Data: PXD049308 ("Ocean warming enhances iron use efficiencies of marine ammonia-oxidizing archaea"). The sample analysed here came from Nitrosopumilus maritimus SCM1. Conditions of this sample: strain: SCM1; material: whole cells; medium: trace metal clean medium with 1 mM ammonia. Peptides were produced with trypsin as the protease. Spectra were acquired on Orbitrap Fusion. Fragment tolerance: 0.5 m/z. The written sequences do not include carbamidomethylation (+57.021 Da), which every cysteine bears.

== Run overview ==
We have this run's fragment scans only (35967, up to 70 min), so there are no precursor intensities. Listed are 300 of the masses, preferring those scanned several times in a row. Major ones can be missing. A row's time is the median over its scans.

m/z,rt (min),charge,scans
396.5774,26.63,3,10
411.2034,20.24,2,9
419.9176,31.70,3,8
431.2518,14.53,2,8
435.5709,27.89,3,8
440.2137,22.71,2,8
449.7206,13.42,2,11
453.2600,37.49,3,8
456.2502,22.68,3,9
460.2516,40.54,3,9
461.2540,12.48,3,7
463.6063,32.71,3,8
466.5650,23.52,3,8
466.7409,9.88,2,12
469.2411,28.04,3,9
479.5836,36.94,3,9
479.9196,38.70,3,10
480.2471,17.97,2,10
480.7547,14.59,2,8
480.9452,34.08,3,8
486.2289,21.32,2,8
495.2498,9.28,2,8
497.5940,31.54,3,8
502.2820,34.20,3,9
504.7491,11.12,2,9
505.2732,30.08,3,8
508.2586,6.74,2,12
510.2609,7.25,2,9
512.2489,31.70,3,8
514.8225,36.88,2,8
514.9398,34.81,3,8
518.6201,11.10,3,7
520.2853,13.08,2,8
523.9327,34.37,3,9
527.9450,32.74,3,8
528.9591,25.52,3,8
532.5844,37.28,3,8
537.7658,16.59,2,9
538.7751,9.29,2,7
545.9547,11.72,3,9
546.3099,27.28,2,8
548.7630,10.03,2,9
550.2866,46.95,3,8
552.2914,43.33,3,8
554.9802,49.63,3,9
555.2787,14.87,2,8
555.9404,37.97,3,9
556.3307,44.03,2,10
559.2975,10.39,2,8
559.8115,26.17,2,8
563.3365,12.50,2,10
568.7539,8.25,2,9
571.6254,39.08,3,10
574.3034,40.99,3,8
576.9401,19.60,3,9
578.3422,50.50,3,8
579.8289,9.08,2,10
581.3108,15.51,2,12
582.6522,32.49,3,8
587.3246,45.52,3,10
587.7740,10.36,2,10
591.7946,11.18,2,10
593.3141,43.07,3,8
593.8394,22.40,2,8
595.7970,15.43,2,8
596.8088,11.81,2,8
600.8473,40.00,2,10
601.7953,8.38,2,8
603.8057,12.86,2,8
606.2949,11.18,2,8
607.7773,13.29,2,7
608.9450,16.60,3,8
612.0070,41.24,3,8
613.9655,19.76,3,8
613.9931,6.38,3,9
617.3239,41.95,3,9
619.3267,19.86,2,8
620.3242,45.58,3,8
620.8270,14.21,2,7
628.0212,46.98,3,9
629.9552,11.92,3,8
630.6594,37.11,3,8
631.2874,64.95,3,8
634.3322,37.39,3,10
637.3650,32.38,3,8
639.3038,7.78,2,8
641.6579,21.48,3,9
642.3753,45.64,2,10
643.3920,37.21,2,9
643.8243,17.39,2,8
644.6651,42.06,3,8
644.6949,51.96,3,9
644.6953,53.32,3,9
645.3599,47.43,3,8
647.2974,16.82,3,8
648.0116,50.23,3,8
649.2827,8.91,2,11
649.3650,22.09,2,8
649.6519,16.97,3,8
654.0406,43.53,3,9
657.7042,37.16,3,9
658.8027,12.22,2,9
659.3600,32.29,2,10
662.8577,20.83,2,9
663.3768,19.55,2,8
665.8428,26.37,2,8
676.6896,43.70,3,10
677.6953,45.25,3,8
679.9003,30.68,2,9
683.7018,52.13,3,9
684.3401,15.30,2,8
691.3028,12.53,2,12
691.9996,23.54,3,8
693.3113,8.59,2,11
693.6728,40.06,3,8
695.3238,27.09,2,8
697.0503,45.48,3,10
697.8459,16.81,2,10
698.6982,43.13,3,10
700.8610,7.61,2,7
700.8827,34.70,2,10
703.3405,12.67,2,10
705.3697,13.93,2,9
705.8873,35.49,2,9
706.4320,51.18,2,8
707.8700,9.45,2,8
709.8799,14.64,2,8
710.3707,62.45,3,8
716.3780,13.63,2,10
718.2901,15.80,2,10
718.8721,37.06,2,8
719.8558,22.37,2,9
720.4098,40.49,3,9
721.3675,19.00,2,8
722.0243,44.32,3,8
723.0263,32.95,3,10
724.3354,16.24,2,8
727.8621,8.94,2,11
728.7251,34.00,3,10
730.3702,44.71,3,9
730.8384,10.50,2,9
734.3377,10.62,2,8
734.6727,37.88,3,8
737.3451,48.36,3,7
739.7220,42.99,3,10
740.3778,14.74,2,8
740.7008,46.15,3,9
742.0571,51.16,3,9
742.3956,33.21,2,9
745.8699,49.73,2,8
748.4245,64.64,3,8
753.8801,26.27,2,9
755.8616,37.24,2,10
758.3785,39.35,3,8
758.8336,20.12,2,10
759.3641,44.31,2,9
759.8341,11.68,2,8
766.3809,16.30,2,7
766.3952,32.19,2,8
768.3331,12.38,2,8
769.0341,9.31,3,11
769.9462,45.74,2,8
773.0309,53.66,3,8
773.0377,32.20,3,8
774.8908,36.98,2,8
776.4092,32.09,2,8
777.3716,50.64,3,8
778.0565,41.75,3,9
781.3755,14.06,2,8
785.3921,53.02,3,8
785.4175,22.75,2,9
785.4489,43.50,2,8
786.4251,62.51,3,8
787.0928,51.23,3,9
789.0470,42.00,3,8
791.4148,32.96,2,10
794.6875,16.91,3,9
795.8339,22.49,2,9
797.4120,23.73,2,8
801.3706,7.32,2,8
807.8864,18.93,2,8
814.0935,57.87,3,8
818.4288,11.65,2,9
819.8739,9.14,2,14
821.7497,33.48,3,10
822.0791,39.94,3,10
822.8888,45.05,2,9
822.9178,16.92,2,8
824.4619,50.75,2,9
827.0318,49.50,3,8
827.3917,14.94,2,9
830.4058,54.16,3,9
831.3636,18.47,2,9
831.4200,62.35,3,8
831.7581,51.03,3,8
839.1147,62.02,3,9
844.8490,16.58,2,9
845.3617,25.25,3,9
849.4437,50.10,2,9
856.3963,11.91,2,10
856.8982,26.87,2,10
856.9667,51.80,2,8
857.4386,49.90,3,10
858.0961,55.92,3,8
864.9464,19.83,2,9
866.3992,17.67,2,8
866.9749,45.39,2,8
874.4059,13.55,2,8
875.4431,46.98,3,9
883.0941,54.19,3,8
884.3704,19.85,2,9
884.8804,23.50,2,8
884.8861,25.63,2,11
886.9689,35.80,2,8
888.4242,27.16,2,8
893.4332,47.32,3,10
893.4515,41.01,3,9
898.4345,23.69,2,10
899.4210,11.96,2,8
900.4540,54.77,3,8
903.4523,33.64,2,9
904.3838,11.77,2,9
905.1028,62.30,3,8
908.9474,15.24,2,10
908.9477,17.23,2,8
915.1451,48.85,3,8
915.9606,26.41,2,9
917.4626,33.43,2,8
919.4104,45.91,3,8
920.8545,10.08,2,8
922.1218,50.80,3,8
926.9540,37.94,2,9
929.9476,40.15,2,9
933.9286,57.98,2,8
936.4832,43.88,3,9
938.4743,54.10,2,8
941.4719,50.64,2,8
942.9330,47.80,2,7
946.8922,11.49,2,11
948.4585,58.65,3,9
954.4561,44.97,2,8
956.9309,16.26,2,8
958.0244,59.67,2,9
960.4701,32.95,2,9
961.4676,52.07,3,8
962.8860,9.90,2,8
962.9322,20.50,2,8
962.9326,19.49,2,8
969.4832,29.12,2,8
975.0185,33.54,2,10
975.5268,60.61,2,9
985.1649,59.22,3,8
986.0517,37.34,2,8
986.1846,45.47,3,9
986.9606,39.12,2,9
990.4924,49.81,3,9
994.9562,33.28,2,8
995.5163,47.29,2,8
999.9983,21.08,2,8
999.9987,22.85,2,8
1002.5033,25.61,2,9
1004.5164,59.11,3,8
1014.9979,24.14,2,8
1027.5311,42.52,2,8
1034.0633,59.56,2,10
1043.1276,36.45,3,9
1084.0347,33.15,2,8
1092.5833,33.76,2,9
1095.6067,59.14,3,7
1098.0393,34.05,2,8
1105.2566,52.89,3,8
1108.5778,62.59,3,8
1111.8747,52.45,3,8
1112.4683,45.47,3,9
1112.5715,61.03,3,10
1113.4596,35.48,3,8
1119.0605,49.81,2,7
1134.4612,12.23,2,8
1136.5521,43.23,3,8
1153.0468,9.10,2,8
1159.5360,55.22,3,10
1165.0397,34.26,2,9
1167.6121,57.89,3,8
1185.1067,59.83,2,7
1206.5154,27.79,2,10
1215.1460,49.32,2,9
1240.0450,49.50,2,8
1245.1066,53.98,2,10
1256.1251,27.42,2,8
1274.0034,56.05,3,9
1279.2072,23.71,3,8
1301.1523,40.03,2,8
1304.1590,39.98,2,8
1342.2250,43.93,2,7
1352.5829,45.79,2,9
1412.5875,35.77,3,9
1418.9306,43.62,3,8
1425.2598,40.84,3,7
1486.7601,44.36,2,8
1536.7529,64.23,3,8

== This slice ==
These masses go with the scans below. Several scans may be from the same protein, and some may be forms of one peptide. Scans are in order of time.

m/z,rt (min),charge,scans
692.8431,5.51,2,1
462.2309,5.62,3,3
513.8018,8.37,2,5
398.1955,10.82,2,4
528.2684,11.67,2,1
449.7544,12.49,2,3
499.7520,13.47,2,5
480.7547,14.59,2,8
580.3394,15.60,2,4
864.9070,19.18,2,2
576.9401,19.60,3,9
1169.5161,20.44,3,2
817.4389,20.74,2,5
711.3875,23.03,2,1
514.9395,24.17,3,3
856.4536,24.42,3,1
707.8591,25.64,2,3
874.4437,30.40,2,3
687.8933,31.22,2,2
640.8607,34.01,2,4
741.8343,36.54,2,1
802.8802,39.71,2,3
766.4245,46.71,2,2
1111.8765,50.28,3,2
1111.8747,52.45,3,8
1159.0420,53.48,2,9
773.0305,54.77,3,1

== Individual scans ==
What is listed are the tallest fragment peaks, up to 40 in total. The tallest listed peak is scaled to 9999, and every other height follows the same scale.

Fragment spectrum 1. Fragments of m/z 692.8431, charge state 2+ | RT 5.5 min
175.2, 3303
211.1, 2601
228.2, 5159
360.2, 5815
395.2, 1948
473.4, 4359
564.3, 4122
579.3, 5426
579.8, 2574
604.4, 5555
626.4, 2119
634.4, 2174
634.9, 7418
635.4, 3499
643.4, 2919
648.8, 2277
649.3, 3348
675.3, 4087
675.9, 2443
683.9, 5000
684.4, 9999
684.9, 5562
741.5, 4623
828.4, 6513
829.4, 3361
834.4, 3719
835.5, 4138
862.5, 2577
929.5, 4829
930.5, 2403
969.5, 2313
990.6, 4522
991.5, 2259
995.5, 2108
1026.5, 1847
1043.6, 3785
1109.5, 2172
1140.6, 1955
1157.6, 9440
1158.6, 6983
Labelled peaks: {"y1": 175.2, "b2-17": 211.1, "b2": 228.2, "y3": 360.2, "y4": 473.4, "y10^2": 579.3, "y5": 604.4, "b6-18": 626.4, "y11-18^2": 634.4, "y11^2": 643.4, "prec-18^2": 683.9, "y6": 741.5, "y7": 828.4, "y7 M+1": 829.4, "y8": 929.5, "y8 M+1": 930.5, "y9-17": 1026.5, "y9": 1043.6, "y10-17": 1140.6, "y10": 1157.6, "y10 M+1": 1158.6}
Peptide call: VQNNTSHMIANR [confident, 99%]
From: Short-chain dehydrogenase/reductase SDR (Nmar_1043, A9A3K7)

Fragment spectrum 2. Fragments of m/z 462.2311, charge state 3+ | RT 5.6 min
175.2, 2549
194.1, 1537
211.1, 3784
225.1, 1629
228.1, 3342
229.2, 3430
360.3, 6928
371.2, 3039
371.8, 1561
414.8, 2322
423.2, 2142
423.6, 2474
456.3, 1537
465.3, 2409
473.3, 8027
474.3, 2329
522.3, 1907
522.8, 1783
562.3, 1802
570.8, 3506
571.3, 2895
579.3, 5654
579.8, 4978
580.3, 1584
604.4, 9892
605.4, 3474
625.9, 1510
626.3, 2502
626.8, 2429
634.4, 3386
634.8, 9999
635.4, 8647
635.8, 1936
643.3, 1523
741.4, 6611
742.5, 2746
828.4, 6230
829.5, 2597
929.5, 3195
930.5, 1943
Same neutral mass as scan 1, in a different charge state and at about the same time. Shared peaks include scan 1's y3, y4, y5, y6, y7, y8, y10^2 and y11^2.
Labelled peaks: {"y1": 175.2, "b2-17": 211.1, "b2": 228.1, "y3": 360.3, "y6^2": 371.2, "y7^2": 414.8, "y8^2": 465.3, "y4": 473.3, "y4 M+1": 474.3, "y9^2": 522.3, "y10^2": 579.3, "y5": 604.4, "y5 M+1": 605.4, "b6-18": 626.3, "y11^2": 643.3, "y6": 741.4, "y6 M+1": 742.5, "y7": 828.4, "y7 M+1": 829.5, "y8": 929.5, "y8 M+1": 930.5}
Peptide call: VQNNTSHMIANR [confident, 99%]
From: Short-chain dehydrogenase/reductase SDR (Nmar_1043, A9A3K7)

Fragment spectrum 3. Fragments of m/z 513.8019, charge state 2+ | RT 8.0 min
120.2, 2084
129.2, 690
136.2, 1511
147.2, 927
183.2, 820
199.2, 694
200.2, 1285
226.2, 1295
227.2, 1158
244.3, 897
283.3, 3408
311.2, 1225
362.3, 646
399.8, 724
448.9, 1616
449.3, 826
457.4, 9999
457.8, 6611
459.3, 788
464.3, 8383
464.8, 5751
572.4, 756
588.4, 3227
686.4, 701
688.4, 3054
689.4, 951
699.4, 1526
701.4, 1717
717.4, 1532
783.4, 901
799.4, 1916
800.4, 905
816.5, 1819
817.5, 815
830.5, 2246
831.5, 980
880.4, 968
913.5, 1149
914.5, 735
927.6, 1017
Labelled peaks: {"y1-18": 129.2, "y1": 147.2, "a2": 183.2, "a3": 311.2, "y8-18^2": 399.8, "y9^2": 457.4, "y7": 688.4, "y7 M+1": 689.4, "y8-17": 799.4, "y8-17 M+1": 800.4, "y8": 816.5, "y8 M+1": 817.5, "b9": 880.4, "y9": 913.5, "y9 M+1": 914.5}
Peptide call: IPQGVNATVK [fairly confident, 90%]
From: Short-chain dehydrogenase/reductase SDR (Nmar_1043, A9A3K7)

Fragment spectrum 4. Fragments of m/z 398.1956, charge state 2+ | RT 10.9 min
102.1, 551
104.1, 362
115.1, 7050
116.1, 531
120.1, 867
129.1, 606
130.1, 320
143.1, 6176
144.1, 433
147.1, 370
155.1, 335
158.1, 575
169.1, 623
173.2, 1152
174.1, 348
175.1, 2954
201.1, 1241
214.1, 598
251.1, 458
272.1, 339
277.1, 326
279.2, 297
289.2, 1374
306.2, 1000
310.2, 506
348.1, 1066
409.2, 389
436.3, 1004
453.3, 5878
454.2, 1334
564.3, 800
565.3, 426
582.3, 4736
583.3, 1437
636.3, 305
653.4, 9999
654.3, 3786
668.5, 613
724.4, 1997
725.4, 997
Labelled peaks: {"M immonium": 104.1, "a2": 115.1, "F immonium": 120.1, "b2": 143.1, "y1-17": 158.1, "y1": 175.1, "b3": 214.1, "y2-17": 289.2, "y2": 306.2, "y3-17": 436.3, "y3": 453.3, "y3 M+1": 454.2, "y4-18": 564.3, "y4": 582.3, "y4 M+1": 583.3, "y5-17": 636.3, "y5": 653.4, "y5 M+1": 654.3, "y6": 724.4, "y6 M+1": 725.4}
Peptide call: AAAEFMR [confident, 99%]
From: Short-chain dehydrogenase/reductase SDR (Nmar_1043, A9A3K7)

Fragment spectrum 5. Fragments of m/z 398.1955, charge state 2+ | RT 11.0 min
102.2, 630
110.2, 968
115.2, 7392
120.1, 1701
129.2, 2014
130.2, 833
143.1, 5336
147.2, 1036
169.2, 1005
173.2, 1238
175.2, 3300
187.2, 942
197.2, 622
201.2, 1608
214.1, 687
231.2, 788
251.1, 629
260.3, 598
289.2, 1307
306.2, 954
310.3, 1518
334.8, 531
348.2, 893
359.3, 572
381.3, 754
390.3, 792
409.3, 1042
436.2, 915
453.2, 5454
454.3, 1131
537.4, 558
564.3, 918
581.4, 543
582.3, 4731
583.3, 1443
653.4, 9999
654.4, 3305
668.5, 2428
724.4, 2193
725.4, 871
Same precursor as scan 4 and at about the same time. Shared peaks include that scan's b2, b3, y1, y2, y3, y4, y5 and y6.
Labelled peaks: {"a2": 115.2, "F immonium": 120.1, "b2": 143.1, "y1": 175.2, "b3-17": 197.2, "b3": 214.1, "y2-17": 289.2, "y2": 306.2, "y3-17": 436.2, "y3": 453.2, "y3 M+1": 454.3, "y4-18": 564.3, "y4": 582.3, "y4 M+1": 583.3, "y5": 653.4, "y5 M+1": 654.4, "y6": 724.4, "y6 M+1": 725.4}
Peptide call: AAAEFMR [confident, 99%]
From: Short-chain dehydrogenase/reductase SDR (Nmar_1043, A9A3K7)

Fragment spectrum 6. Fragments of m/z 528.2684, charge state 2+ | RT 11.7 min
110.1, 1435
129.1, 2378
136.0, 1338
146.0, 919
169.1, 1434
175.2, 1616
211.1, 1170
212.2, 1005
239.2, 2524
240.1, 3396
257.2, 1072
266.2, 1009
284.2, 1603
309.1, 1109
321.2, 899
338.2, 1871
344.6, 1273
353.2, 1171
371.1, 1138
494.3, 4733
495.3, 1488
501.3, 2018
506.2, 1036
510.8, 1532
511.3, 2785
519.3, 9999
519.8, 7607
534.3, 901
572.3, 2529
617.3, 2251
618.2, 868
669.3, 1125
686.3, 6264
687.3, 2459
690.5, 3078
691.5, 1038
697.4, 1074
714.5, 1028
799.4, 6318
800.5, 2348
Labelled peaks: {"Y immonium": 136.0, "y1": 175.2, "b2-18": 239.2, "b2-17": 240.1, "b2": 257.2, "y2-17": 321.2, "y2": 338.2, "b3-17": 353.2, "y3": 501.3, "prec-18^2": 519.3, "y4": 572.3, "y5-17": 669.3, "y5": 686.3, "y5 M+1": 687.3, "y6": 799.4, "y6 M+1": 800.5}
Peptide call: QQLNAYYR [confident, 99%]
From: Ribosomal-protein-alanine acetyltransferase (Nmar_0292, A9A404)

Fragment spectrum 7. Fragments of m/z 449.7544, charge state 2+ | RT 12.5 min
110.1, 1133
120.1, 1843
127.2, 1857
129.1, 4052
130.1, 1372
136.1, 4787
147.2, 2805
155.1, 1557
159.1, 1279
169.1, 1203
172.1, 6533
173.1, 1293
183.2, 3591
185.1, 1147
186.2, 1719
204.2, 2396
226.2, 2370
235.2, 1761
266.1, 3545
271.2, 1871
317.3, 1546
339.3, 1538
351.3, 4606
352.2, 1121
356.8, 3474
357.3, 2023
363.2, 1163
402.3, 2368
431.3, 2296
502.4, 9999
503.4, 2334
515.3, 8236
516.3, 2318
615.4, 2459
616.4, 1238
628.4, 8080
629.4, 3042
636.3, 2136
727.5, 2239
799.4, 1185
Labelled peaks: {"y1-18": 129.1, "y1": 147.2, "a2": 159.1, "b2-18": 169.1, "y2-18": 186.2, "y2": 204.2, "b3-18": 266.1, "y3": 317.3, "y7^2": 356.8, "y4": 431.3, "y5": 502.4, "y5 M+1": 503.4, "y6": 615.4, "y6 M+1": 616.4}
Peptide call: EGPIANLGK [confident, 99%]
From: Geranylgeranyl reductase (Nmar_0631, A9A398)

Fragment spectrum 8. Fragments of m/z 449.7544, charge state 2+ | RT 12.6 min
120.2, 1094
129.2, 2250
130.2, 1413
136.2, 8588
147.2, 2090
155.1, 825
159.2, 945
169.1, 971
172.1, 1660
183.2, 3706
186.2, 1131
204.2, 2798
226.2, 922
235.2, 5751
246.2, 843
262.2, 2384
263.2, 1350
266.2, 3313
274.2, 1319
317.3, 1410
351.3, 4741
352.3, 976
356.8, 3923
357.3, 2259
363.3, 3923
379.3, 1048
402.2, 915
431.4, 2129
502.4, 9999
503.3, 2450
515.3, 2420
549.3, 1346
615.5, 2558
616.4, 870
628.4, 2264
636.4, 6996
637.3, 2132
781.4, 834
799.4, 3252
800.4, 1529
Same precursor as scan 7 and at about the same time. Recurring here: scan 7's y1, y2, y3, y4, y5, y6 and y7^2.
Labelled peaks: {"y1-18": 129.2, "y1": 147.2, "a2": 159.2, "b2-18": 169.1, "y2-18": 186.2, "y2": 204.2, "b3-18": 266.2, "y3": 317.3, "y7^2": 356.8, "b4-18": 379.3, "y4": 431.4, "y5": 502.4, "y5 M+1": 503.3, "y6": 615.5, "y6 M+1": 616.4}
Peptide call: EGPIANLGK [confident, 99%]
From: Geranylgeranyl reductase (Nmar_0631, A9A398)

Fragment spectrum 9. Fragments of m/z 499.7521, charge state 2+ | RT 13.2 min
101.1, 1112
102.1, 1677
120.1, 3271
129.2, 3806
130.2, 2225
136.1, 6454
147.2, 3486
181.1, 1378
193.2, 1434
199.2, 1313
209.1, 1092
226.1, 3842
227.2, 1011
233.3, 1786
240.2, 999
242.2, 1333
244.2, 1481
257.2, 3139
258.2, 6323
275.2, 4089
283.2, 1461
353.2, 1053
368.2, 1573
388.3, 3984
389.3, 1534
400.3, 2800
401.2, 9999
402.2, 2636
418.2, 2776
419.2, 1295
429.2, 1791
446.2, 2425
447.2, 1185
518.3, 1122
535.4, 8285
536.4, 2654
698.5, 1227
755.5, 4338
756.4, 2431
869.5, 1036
Labelled peaks: {"a1": 102.1, "F immonium": 120.1, "y1-18": 129.2, "Y immonium": 136.1, "y1": 147.2, "b2-18": 226.1, "b2": 244.2, "y2-18": 257.2, "y2-17": 258.2, "y2": 275.2, "b3-18": 283.2, "y3": 388.3, "b4-18": 446.2, "y4-17": 518.3, "y4": 535.4, "y4 M+1": 536.4, "y5": 698.5, "y6": 755.5, "y6 M+1": 756.4, "y7": 869.5}
Peptide call: ENGYFIQK [confident, 99%]
From: DUF2024 domain-containing protein (Nmar_1229, A9A1E6)

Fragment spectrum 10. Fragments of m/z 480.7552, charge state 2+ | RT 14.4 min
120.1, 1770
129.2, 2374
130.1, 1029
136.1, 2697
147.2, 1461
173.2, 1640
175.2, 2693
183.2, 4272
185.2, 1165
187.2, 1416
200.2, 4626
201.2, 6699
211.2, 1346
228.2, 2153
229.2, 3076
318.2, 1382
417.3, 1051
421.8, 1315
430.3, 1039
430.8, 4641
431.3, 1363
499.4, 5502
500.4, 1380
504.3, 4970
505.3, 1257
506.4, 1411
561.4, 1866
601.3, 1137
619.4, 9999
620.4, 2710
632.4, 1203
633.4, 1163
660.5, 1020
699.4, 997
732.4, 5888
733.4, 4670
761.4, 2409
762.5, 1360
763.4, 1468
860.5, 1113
Labelled peaks: {"y1": 175.2, "a2": 201.2, "b2-18": 211.2, "b2": 229.2, "y3": 417.3, "y4": 504.3, "y4 M+1": 505.3, "y5-18": 601.3, "y5": 619.4, "y5 M+1": 620.4, "y6": 732.4}
Peptide call: EVIDSLER [confident, 99%]
From: Magnesium transport protein CorA (corA, A9A3H0)

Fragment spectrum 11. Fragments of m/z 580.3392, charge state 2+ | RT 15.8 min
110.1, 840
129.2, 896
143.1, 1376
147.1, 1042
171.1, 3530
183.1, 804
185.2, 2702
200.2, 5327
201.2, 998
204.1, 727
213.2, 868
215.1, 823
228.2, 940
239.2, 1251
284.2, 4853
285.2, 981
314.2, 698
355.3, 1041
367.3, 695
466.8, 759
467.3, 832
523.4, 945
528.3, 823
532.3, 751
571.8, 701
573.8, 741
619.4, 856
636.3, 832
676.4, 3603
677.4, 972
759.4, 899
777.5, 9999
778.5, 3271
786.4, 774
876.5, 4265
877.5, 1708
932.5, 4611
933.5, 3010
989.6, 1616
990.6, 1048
Labelled peaks: {"y1-18": 129.2, "a2": 143.1, "y1": 147.1, "b2": 171.1, "y2": 204.1, "b3": 284.2, "a4": 355.3, "b5-17": 467.3, "b6-18": 523.4, "y6": 532.3, "y7": 619.4, "y8": 676.4, "y8 M+1": 677.4, "y9-18": 759.4, "y9": 777.5, "y9 M+1": 778.5, "b9": 786.4, "y10": 876.5, "y10 M+1": 877.5, "y11": 989.6, "y11 M+1": 990.6}
Peptide call: VALVTGSGTGIGK [confident, 99%]
From: Short-chain dehydrogenase/reductase SDR (Nmar_1043, A9A3K7)

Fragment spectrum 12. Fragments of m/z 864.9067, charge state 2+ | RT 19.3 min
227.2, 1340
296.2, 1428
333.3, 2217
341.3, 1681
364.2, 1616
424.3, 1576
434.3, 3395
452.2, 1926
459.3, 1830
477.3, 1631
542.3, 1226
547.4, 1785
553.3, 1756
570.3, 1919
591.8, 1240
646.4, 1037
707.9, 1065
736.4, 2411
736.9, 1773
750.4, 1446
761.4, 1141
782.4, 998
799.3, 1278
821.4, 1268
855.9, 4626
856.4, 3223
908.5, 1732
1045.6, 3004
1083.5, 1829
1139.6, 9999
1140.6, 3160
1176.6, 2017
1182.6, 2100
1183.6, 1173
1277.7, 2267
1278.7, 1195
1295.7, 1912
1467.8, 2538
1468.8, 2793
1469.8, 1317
Labelled peaks: {"y3": 333.3, "a5": 424.3, "y4": 434.3, "b5": 452.2, "b10^2": 542.3, "y5": 547.4, "b6": 553.3, "b11^2": 591.8, "y6": 646.4, "y12^2": 707.9, "y13^2": 736.4, "y7": 761.4, "b8": 821.4, "prec-18^2": 855.9, "y8": 908.5, "y9": 1045.6, "b10": 1083.5, "y10": 1176.6, "b11": 1182.6, "b11 M+1": 1183.6, "y11 or b12-18": 1277.7, "b12": 1295.7}
Peptide call: AADGHTMHFDVITGEK [confident, 99%]
From: DUF2024 domain-containing protein (Nmar_1229, A9A1E6)

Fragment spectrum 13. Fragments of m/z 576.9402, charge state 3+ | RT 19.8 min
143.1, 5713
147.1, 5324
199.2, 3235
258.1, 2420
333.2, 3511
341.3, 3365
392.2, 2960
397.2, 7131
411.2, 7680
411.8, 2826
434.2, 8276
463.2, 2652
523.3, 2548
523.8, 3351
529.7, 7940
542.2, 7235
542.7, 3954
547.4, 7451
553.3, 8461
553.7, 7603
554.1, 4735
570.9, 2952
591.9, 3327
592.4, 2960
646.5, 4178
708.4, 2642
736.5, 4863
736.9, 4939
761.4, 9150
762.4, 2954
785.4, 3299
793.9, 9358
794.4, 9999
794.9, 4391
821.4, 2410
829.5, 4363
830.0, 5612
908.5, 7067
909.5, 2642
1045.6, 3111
Same neutral mass as scan 12, in a different charge state and at about the same time. Shared peaks include scan 12's y3, y4, y5, y6, y7, y8, y9 and y13^2.
Labelled peaks: {"b2": 143.1, "y1": 147.1, "b3": 258.1, "y3": 333.2, "b8^2": 411.2, "y4": 434.2, "y9^2": 523.3, "y14^3": 529.7, "b10^2": 542.2, "y5": 547.4, "b6": 553.3, "y15^3": 553.7, "prec-18^3": 570.9, "b11^2": 591.9, "y6": 646.5, "y13^2": 736.5, "y7": 761.4, "y7 M+1": 762.4, "y14^2": 793.9, "b8": 821.4, "y15^2": 829.5, "y8": 908.5, "y8 M+1": 909.5, "y9": 1045.6}
Peptide call: AADGHTMHFDVITGEK [confident, 99%]
From: DUF2024 domain-containing protein (Nmar_1229, A9A1E6)

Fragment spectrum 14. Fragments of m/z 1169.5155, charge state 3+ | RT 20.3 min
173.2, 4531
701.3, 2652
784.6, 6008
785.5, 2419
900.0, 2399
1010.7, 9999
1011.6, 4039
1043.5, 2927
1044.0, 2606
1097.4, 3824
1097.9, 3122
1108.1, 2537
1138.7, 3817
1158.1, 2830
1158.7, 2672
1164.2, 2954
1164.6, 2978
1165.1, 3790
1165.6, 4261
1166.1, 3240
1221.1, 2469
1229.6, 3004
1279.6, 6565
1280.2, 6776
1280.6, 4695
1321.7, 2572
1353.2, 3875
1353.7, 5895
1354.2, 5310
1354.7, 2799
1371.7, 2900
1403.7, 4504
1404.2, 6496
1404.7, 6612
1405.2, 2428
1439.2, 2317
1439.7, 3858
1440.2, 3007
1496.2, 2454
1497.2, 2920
Labelled peaks: {"a2": 173.2, "b7": 701.3, "y7": 784.6, "y7 M+1": 785.5, "y9": 1010.7, "y9 M+1": 1011.6, "y18^2": 1043.5, "y19^2": 1108.1, "y11": 1138.7, "y20^2": 1165.1, "y22^2": 1279.6, "y23^2": 1353.2, "y24^2 or b13-18": 1403.7, "y25^2": 1439.2, "y26^2": 1496.2}
Peptide call: SIGEENATM(ox)TQNECQFCHSQGAPEPVEQAIK [fairly confident, 90%]
From: DUF2024 domain-containing protein (Nmar_1229, A9A1E6)

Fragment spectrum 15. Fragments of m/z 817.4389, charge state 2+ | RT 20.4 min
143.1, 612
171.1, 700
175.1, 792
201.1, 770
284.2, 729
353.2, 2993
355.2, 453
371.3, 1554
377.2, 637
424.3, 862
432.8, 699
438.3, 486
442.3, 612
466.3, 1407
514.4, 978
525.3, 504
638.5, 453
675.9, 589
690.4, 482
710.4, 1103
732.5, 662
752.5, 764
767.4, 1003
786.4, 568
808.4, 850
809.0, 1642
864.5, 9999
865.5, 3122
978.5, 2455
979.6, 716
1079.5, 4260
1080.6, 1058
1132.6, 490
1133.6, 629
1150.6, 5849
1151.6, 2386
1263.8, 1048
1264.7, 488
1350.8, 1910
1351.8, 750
Labelled peaks: {"a2": 143.1, "b2": 171.1, "y1": 175.1, "b3": 284.2, "b4-18": 353.2, "b4": 371.3, "y3": 377.2, "y8^2": 432.8, "b5-18": 466.3, "y4": 514.4, "b7-18": 638.5, "y13^2": 675.9, "y6": 710.4, "y14^2": 732.5, "b8-18": 752.5, "y7": 767.4, "prec-18^2": 808.4, "y8": 864.5, "y8 M+1": 865.5, "y9": 978.5, "y9 M+1": 979.6, "y10": 1079.5, "y10 M+1": 1080.6, "y11-18": 1132.6, "y11-17": 1133.6, "y11": 1150.6, "y11 M+1": 1151.6, "y12": 1263.8, "y12 M+1": 1264.7, "y13": 1350.8, "y13 M+1": 1351.8}
Peptide call: GIISIATNPGPVHSDR [confident, 99%]
From: Short-chain dehydrogenase/reductase SDR (Nmar_1043, A9A3K7)

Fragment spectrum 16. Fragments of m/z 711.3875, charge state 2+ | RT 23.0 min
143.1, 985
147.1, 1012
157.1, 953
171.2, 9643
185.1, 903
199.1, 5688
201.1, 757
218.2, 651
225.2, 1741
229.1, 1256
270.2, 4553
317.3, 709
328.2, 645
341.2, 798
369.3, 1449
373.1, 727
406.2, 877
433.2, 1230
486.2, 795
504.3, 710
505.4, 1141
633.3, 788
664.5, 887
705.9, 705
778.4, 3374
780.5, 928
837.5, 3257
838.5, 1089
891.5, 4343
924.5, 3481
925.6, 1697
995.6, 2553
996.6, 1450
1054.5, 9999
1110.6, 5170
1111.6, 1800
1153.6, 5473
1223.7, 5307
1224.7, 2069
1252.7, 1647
Labelled peaks: {"y1": 147.1, "a2": 171.2, "b2": 199.1, "y2-17": 201.1, "y2": 218.2, "y3": 317.3, "y5": 505.4, "y6": 633.3, "y7": 780.5, "y8": 837.5, "y8 M+1": 838.5, "y9": 924.5, "y9 M+1": 925.6, "y10": 995.6, "y10 M+1": 996.6, "y11": 1110.6, "y11 M+1": 1111.6, "y12": 1223.7, "y12 M+1": 1224.7}
Peptide call: VVIDASGFQSTVAK [confident, 99%]
From: Geranylgeranyl reductase (Nmar_0631, A9A398)

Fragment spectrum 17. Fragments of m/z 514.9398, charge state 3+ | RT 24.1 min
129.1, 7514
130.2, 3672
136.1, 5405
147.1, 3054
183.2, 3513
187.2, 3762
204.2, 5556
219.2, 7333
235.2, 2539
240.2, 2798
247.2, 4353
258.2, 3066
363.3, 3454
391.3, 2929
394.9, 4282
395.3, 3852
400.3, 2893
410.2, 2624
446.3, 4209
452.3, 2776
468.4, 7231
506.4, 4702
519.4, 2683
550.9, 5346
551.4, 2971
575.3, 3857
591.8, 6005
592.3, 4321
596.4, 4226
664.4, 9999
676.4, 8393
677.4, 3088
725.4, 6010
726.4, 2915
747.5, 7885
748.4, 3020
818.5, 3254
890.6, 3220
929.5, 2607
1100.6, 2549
Labelled peaks: {"y1": 147.1, "y2": 204.2, "b2-18": 240.2, "b2": 258.2, "b6^2": 363.3, "y4": 446.3, "b4": 468.4, "y5": 575.3, "b5": 596.4, "y6": 676.4, "y6 M+1": 677.4, "b6": 725.4, "b6 M+1": 726.4, "y7": 747.5, "y7 M+1": 748.4, "y8": 818.5, "y9-18": 929.5}
Peptide call: KEPLQEAATELEGK [confident, 99%]
From: Short-chain dehydrogenase/reductase SDR (Nmar_1043, A9A3K7)

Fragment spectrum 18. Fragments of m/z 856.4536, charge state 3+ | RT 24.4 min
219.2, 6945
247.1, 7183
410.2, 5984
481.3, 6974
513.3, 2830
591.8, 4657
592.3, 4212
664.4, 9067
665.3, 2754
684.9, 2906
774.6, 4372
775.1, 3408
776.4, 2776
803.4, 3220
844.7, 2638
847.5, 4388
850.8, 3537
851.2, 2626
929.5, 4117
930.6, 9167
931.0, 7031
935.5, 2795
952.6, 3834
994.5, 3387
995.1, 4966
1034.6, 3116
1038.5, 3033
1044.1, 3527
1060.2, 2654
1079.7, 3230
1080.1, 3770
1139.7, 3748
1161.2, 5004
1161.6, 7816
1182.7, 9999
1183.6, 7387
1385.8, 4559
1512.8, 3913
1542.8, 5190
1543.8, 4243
Labelled peaks: {"a2": 219.2, "b2": 247.1, "b3": 410.2, "b4": 481.3, "y11^2": 591.8, "y6": 664.4, "y6 M+1": 665.3, "y22^3": 774.6, "prec-18^3": 850.8, "y8": 929.5, "y18^2": 930.6, "b18^2": 952.6, "y19^2": 994.5, "y20^2": 1044.1, "y21^2": 1079.7, "y22^2": 1161.2, "y11": 1182.7, "y11 M+1": 1183.6, "b13": 1385.8, "y15": 1512.8}
Peptide call: VFYAVKPHIGTTAPGVHQPDFTGK [fairly confident, 90%]
From: Short-chain dehydrogenase/reductase SDR (Nmar_1043, A9A3K7)

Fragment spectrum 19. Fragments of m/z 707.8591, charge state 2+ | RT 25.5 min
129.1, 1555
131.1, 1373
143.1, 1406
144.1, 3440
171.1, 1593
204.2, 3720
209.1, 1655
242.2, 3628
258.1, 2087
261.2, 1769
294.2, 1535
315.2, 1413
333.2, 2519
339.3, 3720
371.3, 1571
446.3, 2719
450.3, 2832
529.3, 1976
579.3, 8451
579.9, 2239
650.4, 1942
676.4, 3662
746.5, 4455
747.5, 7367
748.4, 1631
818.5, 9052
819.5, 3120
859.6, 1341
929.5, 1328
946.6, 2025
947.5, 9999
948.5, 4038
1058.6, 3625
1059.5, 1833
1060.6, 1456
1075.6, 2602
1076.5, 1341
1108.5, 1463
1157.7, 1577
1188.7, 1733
Compared with scan 17, the neutral mass is about 128.09 Da lighter. Recurring here: scan 17's y2, y4, y6, y7 and y8.
Labelled peaks: {"y1-18": 129.1, "y2": 204.2, "b2-18": 209.1, "y3-18": 315.2, "y3": 333.2, "y4": 446.3, "b4-18": 450.3, "y10-18^2": 529.3, "b5-18": 579.3, "b6-18": 650.4, "y6": 676.4, "y7": 747.5, "y7 M+1": 748.4, "y8": 818.5, "y8 M+1": 819.5, "y9-18": 929.5, "y9": 947.5, "y9 M+1": 948.5, "y10-17": 1058.6, "y10-17 M+1": 1059.5, "y10": 1075.6, "y10 M+1": 1076.5, "y11": 1188.7}
Peptide call: EPLQEAATELEGK [confident, 99%]
From: Short-chain dehydrogenase/reductase SDR (Nmar_1043, A9A3K7)

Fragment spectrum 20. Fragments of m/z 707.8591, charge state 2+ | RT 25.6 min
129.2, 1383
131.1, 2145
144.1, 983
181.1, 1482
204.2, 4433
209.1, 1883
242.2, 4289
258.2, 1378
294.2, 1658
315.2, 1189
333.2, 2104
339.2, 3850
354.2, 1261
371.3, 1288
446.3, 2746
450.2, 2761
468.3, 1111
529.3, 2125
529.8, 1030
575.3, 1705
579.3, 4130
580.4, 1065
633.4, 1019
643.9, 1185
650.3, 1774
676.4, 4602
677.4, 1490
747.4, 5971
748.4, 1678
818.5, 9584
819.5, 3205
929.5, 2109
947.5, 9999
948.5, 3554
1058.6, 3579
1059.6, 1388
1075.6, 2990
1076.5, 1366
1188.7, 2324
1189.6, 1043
The same precursor as scan 19 and at about the same time. Shared peaks include scan 19's y3, y4, y6, y7, y8, y9, y10 and y11.
Labelled peaks: {"y1-18": 129.2, "y2": 204.2, "b2-18": 209.1, "y3-18": 315.2, "y3": 333.2, "y4": 446.3, "b4-18": 450.2, "b4": 468.3, "y10-18^2": 529.3, "y5": 575.3, "b5-18": 579.3, "b6-18": 650.3, "y6": 676.4, "y6 M+1": 677.4, "y7": 747.4, "y7 M+1": 748.4, "y8": 818.5, "y8 M+1": 819.5, "y9-18": 929.5, "y9": 947.5, "y9 M+1": 948.5, "y10-17": 1058.6, "y10-17 M+1": 1059.6, "y10": 1075.6, "y10 M+1": 1076.5, "y11": 1188.7, "y11 M+1": 1189.6}
Peptide call: EPLQEAATELEGK [confident, 99%]
From: Short-chain dehydrogenase/reductase SDR (Nmar_1043, A9A3K7)

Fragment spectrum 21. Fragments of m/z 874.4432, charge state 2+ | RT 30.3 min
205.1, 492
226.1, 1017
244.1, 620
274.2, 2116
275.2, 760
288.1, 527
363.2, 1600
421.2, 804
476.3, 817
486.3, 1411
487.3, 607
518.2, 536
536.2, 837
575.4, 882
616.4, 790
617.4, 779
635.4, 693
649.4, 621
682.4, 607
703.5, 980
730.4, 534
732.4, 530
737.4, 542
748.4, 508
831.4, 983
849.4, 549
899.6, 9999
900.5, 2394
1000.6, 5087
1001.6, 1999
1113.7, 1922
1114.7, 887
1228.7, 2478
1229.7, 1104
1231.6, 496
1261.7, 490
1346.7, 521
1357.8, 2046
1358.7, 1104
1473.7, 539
Labelled peaks: {"b3-18": 226.1, "b3": 244.1, "a4": 363.2, "y4": 476.3, "y5": 575.4, "b6": 635.4, "y6": 703.5, "b7-18": 730.4, "b7": 748.4, "b8-18": 831.4, "b8": 849.4, "y8": 899.6, "y8 M+1": 900.5, "y9": 1000.6, "y9 M+1": 1001.6, "y10": 1113.7, "y10 M+1": 1114.7, "y11": 1228.7, "y11 M+1": 1229.7, "y12": 1357.8, "y12 M+1": 1358.7}
Peptide call: VSGFEDLTPVQVEEAK [confident, 99%]
From: Short-chain dehydrogenase/reductase SDR (Nmar_1043, A9A3K7)

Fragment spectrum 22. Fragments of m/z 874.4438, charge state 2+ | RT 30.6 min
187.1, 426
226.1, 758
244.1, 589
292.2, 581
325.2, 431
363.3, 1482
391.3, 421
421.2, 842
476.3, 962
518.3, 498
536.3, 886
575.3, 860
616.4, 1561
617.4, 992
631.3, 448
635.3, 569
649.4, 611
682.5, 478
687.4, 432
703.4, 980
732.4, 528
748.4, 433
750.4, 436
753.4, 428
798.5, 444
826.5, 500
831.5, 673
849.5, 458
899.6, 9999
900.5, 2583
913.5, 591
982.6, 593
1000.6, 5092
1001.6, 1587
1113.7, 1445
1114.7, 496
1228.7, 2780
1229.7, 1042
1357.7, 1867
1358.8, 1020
Same precursor as scan 21 and at about the same time. Recurring here: scan 21's y4, y5, y6, y8, y9, y10, y11 and y12.
Labelled peaks: {"b2": 187.1, "b3-18": 226.1, "b3": 244.1, "a4": 363.3, "b4": 391.3, "y4": 476.3, "y5": 575.3, "b6": 635.3, "y6": 703.4, "b7": 748.4, "b8-18": 831.5, "b8": 849.5, "y8": 899.6, "y8 M+1": 900.5, "y9-18": 982.6, "y9": 1000.6, "y9 M+1": 1001.6, "y10": 1113.7, "y10 M+1": 1114.7, "y11": 1228.7, "y11 M+1": 1229.7, "y12": 1357.7, "y12 M+1": 1358.8}
Peptide call: VSGFEDLTPVQVEEAK [confident, 99%]
From: Short-chain dehydrogenase/reductase SDR (Nmar_1043, A9A3K7)

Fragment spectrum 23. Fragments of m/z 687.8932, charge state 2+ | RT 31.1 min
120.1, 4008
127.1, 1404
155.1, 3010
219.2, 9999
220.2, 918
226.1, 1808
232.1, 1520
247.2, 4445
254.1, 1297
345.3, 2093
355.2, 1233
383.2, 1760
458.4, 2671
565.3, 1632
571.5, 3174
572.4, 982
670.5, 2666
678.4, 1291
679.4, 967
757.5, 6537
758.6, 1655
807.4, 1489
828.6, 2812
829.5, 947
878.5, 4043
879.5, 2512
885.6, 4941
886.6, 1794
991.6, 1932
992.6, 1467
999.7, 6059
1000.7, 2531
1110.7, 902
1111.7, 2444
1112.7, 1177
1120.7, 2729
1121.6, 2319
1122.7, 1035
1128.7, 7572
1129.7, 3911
Labelled peaks: {"a2": 219.2, "y2": 232.1, "b2": 247.2, "y3": 345.3, "y4": 458.4, "y5": 571.5, "y5 M+1": 572.4, "y6": 670.5, "y7": 757.5, "y7 M+1": 758.6, "y8": 828.6, "y8 M+1": 829.5, "y9": 885.6, "y9 M+1": 886.6, "y10": 999.7, "y10 M+1": 1000.7, "y11-18": 1110.7, "y11-17": 1111.7, "y11-17 M+1": 1112.7, "y11": 1128.7, "y11 M+1": 1129.7}
Peptide call: FVENGASVIILGR [confident, 99%]
From: Short-chain dehydrogenase/reductase SDR (Nmar_1043, A9A3K7)

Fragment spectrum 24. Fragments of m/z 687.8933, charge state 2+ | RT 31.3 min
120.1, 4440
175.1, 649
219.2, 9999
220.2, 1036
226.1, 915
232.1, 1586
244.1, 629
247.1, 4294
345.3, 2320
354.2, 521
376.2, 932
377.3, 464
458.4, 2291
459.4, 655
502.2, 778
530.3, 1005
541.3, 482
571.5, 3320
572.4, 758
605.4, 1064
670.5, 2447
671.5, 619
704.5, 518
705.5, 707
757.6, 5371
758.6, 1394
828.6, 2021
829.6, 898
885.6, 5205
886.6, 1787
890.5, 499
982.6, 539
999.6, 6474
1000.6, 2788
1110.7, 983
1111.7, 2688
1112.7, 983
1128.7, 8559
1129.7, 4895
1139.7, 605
Same precursor as scan 23 and at about the same time. The peaks in common include scan 23's y4, y5, y6, y7, y8, y9, y10 and y11.
Labelled peaks: {"y1": 175.1, "a2": 219.2, "y2": 232.1, "b2": 247.1, "y3": 345.3, "b3": 376.2, "y4": 458.4, "y4 M+1": 459.4, "b5-17": 530.3, "y5": 571.5, "y5 M+1": 572.4, "y12-18^2": 605.4, "y6": 670.5, "y6 M+1": 671.5, "b7": 705.5, "y7": 757.6, "y7 M+1": 758.6, "y8": 828.6, "y8 M+1": 829.6, "y9": 885.6, "y9 M+1": 886.6, "y10-17": 982.6, "y10": 999.6, "y10 M+1": 1000.6, "y11-18": 1110.7, "y11-17": 1111.7, "y11-17 M+1": 1112.7, "y11": 1128.7, "y11 M+1": 1129.7}
Peptide call: FVENGASVIILGR [confident, 99%]
From: Short-chain dehydrogenase/reductase SDR (Nmar_1043, A9A3K7)

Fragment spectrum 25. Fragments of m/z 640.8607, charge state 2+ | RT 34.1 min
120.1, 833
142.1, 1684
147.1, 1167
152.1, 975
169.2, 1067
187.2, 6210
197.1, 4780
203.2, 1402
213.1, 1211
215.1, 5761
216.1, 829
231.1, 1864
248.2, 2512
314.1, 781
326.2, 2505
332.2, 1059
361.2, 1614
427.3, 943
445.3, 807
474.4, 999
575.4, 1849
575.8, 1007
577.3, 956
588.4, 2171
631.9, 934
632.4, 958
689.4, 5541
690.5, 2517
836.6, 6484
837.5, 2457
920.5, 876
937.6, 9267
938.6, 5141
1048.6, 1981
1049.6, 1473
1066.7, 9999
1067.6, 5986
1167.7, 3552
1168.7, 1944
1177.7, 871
Labelled peaks: {"F immonium": 120.1, "y1": 147.1, "a2": 187.2, "b2-18": 197.1, "b2": 215.1, "y2-17": 231.1, "y2": 248.2, "b3-18": 326.2, "y3": 361.2, "b4-18": 427.3, "b4": 445.3, "y4": 474.4, "y10-18^2 or b5-17": 575.4, "y5": 588.4, "prec-18^2": 631.9, "y6": 689.4, "y6 M+1": 690.5, "y7": 836.6, "y7 M+1": 837.5, "b8": 920.5, "y8": 937.6, "y8 M+1": 938.6, "y9-18": 1048.6, "y9": 1066.7, "y9 M+1": 1067.6, "y10": 1167.7, "y10 M+1": 1168.7}
Peptide call: LTETFTNLLTK [confident, 99%]
From: Short-chain dehydrogenase/reductase SDR (Nmar_1043, A9A3K7)

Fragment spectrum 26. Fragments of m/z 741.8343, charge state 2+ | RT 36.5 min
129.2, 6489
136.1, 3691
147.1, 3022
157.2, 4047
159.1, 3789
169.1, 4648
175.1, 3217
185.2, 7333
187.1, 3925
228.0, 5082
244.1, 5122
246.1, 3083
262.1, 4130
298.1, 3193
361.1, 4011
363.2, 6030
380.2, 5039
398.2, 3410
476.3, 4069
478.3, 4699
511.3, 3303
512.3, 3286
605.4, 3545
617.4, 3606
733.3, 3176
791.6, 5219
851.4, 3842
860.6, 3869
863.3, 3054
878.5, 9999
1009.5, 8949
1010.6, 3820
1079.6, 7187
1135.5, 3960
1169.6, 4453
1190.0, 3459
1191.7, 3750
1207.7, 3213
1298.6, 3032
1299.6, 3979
Labelled peaks: {"y1-18": 129.2, "y1": 147.1, "a2": 157.2, "W immonium": 159.1, "b2": 185.2, "y2": 262.1, "y3": 363.2, "y4": 476.3, "y5": 605.4, "y6": 791.6, "y7": 878.5, "y8": 1009.5, "y8 M+1": 1010.6, "y9": 1169.6, "y10": 1298.6}
Peptide call: LAECMSWELTDK [confident, 99%]
From: Short-chain dehydrogenase/reductase SDR (Nmar_1043, A9A3K7)

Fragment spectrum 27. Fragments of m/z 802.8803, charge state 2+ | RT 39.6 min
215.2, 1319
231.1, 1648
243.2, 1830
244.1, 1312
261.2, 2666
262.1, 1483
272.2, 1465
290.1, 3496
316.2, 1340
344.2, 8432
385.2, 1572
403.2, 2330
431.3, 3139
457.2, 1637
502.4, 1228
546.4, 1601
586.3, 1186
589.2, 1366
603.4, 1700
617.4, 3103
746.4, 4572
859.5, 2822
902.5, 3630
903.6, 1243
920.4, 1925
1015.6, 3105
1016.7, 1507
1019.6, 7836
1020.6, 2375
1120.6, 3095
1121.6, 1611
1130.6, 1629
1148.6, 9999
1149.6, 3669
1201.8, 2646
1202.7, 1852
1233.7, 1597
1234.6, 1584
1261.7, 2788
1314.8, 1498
Labelled peaks: {"b2": 231.1, "y2-18": 243.2, "y2": 261.2, "a3": 316.2, "b3": 344.2, "y4": 431.3, "b4": 457.2, "y5": 546.4, "b5": 586.3, "y6": 617.4, "y7": 746.4, "y8": 859.5, "y9": 1019.6, "y9 M+1": 1020.6, "y10-18": 1130.6, "y10": 1148.6, "y10 M+1": 1149.6, "y11": 1261.7}
Peptide call: DDLLECIEADGINK [confident, 99%]
From: Short-chain dehydrogenase/reductase SDR (Nmar_1043, A9A3K7)

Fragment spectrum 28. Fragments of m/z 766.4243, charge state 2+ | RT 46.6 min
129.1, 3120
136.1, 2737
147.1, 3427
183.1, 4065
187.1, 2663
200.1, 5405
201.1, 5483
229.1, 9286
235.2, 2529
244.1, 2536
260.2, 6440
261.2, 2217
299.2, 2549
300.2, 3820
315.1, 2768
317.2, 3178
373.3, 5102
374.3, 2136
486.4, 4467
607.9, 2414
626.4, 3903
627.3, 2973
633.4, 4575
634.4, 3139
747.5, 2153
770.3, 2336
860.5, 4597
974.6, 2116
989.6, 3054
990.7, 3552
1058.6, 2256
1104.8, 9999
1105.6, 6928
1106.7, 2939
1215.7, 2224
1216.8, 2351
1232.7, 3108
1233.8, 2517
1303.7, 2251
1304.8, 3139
Labelled peaks: {"y1-18": 129.1, "y1": 147.1, "a2": 201.1, "b2": 229.1, "y2": 260.2, "b3": 300.2, "y3": 373.3, "y4": 486.4, "y10-18^2": 607.9, "y5": 633.4, "y7": 860.5, "y8": 989.6, "y9": 1104.8, "y9 M+1": 1105.6, "y10-17": 1215.7, "y10": 1232.7, "y10 M+1": 1233.8, "y11": 1303.7}
Peptide call: LDAQDENLFLILK [confident, 99%]
From: Magnesium transport protein CorA (corA, A9A3H0)

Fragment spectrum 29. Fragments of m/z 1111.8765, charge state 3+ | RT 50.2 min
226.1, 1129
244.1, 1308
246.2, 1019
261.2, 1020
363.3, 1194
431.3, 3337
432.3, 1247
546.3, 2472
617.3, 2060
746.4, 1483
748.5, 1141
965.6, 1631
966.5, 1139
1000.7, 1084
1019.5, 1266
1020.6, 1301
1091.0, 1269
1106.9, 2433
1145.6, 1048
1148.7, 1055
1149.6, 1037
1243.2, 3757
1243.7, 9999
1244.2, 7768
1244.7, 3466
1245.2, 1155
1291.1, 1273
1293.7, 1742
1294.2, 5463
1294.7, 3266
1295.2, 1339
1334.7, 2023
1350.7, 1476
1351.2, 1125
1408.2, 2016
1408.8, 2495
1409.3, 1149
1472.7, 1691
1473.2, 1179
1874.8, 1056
Relative to scan 27, this peptide measures about 1728.86 Da heavier. Recurring here: that scan's y2, y4, y5, y6, y7, y9 and y10.
Labelled peaks: {"b3-18": 226.1, "b3": 244.1, "y2": 261.2, "a4": 363.3, "y4": 431.3, "y4 M+1": 432.3, "y5": 546.3, "y6": 617.3, "y7": 746.4, "b7": 748.5, "y9": 1019.5, "y10": 1148.7, "y22^2": 1243.2, "y23^2": 1293.7, "b23^2": 1294.7}
Peptide call: VSGFEDLTPVQVEEAKDDLLECIEADGINK [fairly confident, 90%]
From: Short-chain dehydrogenase/reductase SDR (Nmar_1043, A9A3K7)

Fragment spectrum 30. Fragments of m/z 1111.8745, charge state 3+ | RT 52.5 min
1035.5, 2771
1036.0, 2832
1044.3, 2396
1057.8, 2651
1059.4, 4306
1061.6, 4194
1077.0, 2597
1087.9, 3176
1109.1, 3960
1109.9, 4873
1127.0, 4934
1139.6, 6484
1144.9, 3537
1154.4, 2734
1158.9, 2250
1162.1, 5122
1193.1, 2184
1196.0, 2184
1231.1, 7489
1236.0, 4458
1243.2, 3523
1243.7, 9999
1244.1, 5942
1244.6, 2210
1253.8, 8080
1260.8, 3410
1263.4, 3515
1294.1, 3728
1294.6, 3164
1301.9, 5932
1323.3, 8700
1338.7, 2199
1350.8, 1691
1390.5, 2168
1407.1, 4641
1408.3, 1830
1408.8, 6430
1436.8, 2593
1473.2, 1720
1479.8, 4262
Labelled peaks: {"y20^2": 1144.9, "y22^2": 1243.2, "b23^2": 1294.6}
Peptide call: VSGFEDLTPVQVEEAKDDLLECIEADGINK [tentative, 60%]
From: Short-chain dehydrogenase/reductase SDR (Nmar_1043, A9A3K7), if the peptide is right

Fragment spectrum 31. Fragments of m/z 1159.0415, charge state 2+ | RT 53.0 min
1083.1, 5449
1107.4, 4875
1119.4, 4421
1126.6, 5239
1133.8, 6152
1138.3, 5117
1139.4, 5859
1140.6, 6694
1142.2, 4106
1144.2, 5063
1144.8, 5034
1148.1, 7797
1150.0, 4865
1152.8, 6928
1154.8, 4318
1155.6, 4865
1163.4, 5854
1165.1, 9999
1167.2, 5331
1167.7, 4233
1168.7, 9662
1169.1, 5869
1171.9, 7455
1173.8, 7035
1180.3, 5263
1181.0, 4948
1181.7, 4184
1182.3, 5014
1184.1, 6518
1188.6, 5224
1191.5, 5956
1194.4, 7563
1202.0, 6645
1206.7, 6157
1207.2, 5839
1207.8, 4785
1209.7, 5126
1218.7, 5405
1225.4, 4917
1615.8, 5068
Labelled peaks: {"prec-18^2": 1150.0, "y14": 1615.8}
Peptide call: IFAGVDVADETAMNEMFDTLK [tentative, 60%]
From: Short-chain dehydrogenase/reductase SDR (Nmar_1043, A9A3K7), if the peptide is right

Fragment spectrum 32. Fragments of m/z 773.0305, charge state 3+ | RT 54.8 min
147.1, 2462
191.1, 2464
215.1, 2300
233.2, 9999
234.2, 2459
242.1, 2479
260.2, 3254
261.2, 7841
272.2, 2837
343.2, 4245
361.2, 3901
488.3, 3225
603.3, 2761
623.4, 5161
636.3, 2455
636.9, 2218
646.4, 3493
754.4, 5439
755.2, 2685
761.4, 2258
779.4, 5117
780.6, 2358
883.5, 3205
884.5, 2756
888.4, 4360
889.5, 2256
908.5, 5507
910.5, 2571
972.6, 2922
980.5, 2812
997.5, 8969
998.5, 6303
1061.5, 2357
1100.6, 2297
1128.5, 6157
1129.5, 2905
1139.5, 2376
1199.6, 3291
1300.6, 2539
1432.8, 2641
Labelled peaks: {"y1": 147.1, "a2": 233.2, "y2-18": 242.1, "y2": 260.2, "b2": 261.2, "y3": 361.2, "b5": 488.3, "b6": 603.3, "y5": 623.4, "y6": 754.4, "y6 M+1": 755.2, "y7": 883.5, "b9": 888.4, "b9 M+1": 889.5, "y8-17": 980.5, "y8": 997.5, "y8 M+1": 998.5, "b11-18": 1100.6, "y9": 1128.5, "y9 M+1": 1129.5, "y10": 1199.6, "y11": 1300.6}
Peptide call: IFAGVDVADETAMNEMFDTLK [confident, 99%]
From: Short-chain dehydrogenase/reductase SDR (Nmar_1043, A9A3K7)

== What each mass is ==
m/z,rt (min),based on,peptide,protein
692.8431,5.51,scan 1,VQNNTSHMIANR,Short-chain dehydrogenase/reductase SDR (A9A3K7)
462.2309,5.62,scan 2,VQNNTSHMIANR,Short-chain dehydrogenase/reductase SDR (A9A3K7)
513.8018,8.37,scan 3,IPQGVNATVK,Short-chain dehydrogenase/reductase SDR (A9A3K7)
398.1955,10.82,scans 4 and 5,AAAEFMR,Short-chain dehydrogenase/reductase SDR (A9A3K7)
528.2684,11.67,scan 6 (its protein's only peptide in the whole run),QQLNAYYR,Ribosomal-protein-alanine acetyltransferase (A9A404) (rests on one peptide)
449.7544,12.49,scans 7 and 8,EGPIANLGK,Geranylgeranyl reductase (A9A398)
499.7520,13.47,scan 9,ENGYFIQK,DUF2024 domain-containing protein (A9A1E6)
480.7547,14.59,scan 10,EVIDSLER,corA
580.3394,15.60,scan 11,VALVTGSGTGIGK,Short-chain dehydrogenase/reductase SDR (A9A3K7)
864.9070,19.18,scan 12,AADGHTMHFDVITGEK,DUF2024 domain-containing protein (A9A1E6)
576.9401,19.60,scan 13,AADGHTMHFDVITGEK,DUF2024 domain-containing protein (A9A1E6)
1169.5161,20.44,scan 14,SIGEENATM(ox)TQNECQFCHSQGAPEPVEQAIK,DUF2024 domain-containing protein (A9A1E6)
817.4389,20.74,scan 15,GIISIATNPGPVHSDR,Short-chain dehydrogenase/reductase SDR (A9A3K7)
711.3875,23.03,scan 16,VVIDASGFQSTVAK,Geranylgeranyl reductase (A9A398)
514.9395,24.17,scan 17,KEPLQEAATELEGK,Short-chain dehydrogenase/reductase SDR (A9A3K7)
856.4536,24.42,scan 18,VFYAVKPHIGTTAPGVHQPDFTGK,Short-chain dehydrogenase/reductase SDR (A9A3K7)
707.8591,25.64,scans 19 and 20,EPLQEAATELEGK,Short-chain dehydrogenase/reductase SDR (A9A3K7)
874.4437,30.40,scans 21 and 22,VSGFEDLTPVQVEEAK,Short-chain dehydrogenase/reductase SDR (A9A3K7)
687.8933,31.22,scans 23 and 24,FVENGASVIILGR,Short-chain dehydrogenase/reductase SDR (A9A3K7)
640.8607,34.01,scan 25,LTETFTNLLTK,Short-chain dehydrogenase/reductase SDR (A9A3K7)
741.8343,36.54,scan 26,LAECMSWELTDK,Short-chain dehydrogenase/reductase SDR (A9A3K7)
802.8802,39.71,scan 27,DDLLECIEADGINK,Short-chain dehydrogenase/reductase SDR (A9A3K7)
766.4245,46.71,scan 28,LDAQDENLFLILK,corA
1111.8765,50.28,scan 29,VSGFEDLTPVQVEEAKDDLLECIEADGINK,Short-chain dehydrogenase/reductase SDR (A9A3K7)
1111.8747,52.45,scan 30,VSGFEDLTPVQVEEAKDDLLECIEADGINK (uncertain),"Short-chain dehydrogenase/reductase SDR (A9A3K7), if the peptide is right"
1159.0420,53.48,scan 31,IFAGVDVADETAMNEMFDTLK (uncertain),"Short-chain dehydrogenase/reductase SDR (A9A3K7), if the peptide is right"
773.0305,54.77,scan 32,IFAGVDVADETAMNEMFDTLK,Short-chain dehydrogenase/reductase SDR (A9A3K7)

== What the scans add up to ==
- Scans 1, 2, 3, 4, 5, 11, 15, 17, 18, 19, 20, 21, 22, 23, 24, 25, 26, 27, 29 and 32: 15 peptides of Short-chain dehydrogenase/reductase SDR (Nmar_1043, A9A3K7). These scans cover residues 8-20, 26-38, 40-84, 176-203, 212-248, 267-277, 285-296 and 330-353 of its 588 residues. Scans 30 and 31 may belong here too.
- Scans 7, 8 and 16: 2 peptides of Geranylgeranyl reductase (Nmar_0631, A9A398). These scans cover residues 146-159 and 239-247 of its 402 residues.
- Scans 9, 12, 13 and 14: 3 peptides of DUF2024 domain-containing protein (Nmar_1229, A9A1E6). These scans cover residues 12-27 and 42-80 of its 85 residues.
- Scans 10 and 28: 2 peptides of Magnesium transport protein CorA (corA, A9A3H0). These scans cover residues 296-308 and 426-433 of its 547 residues.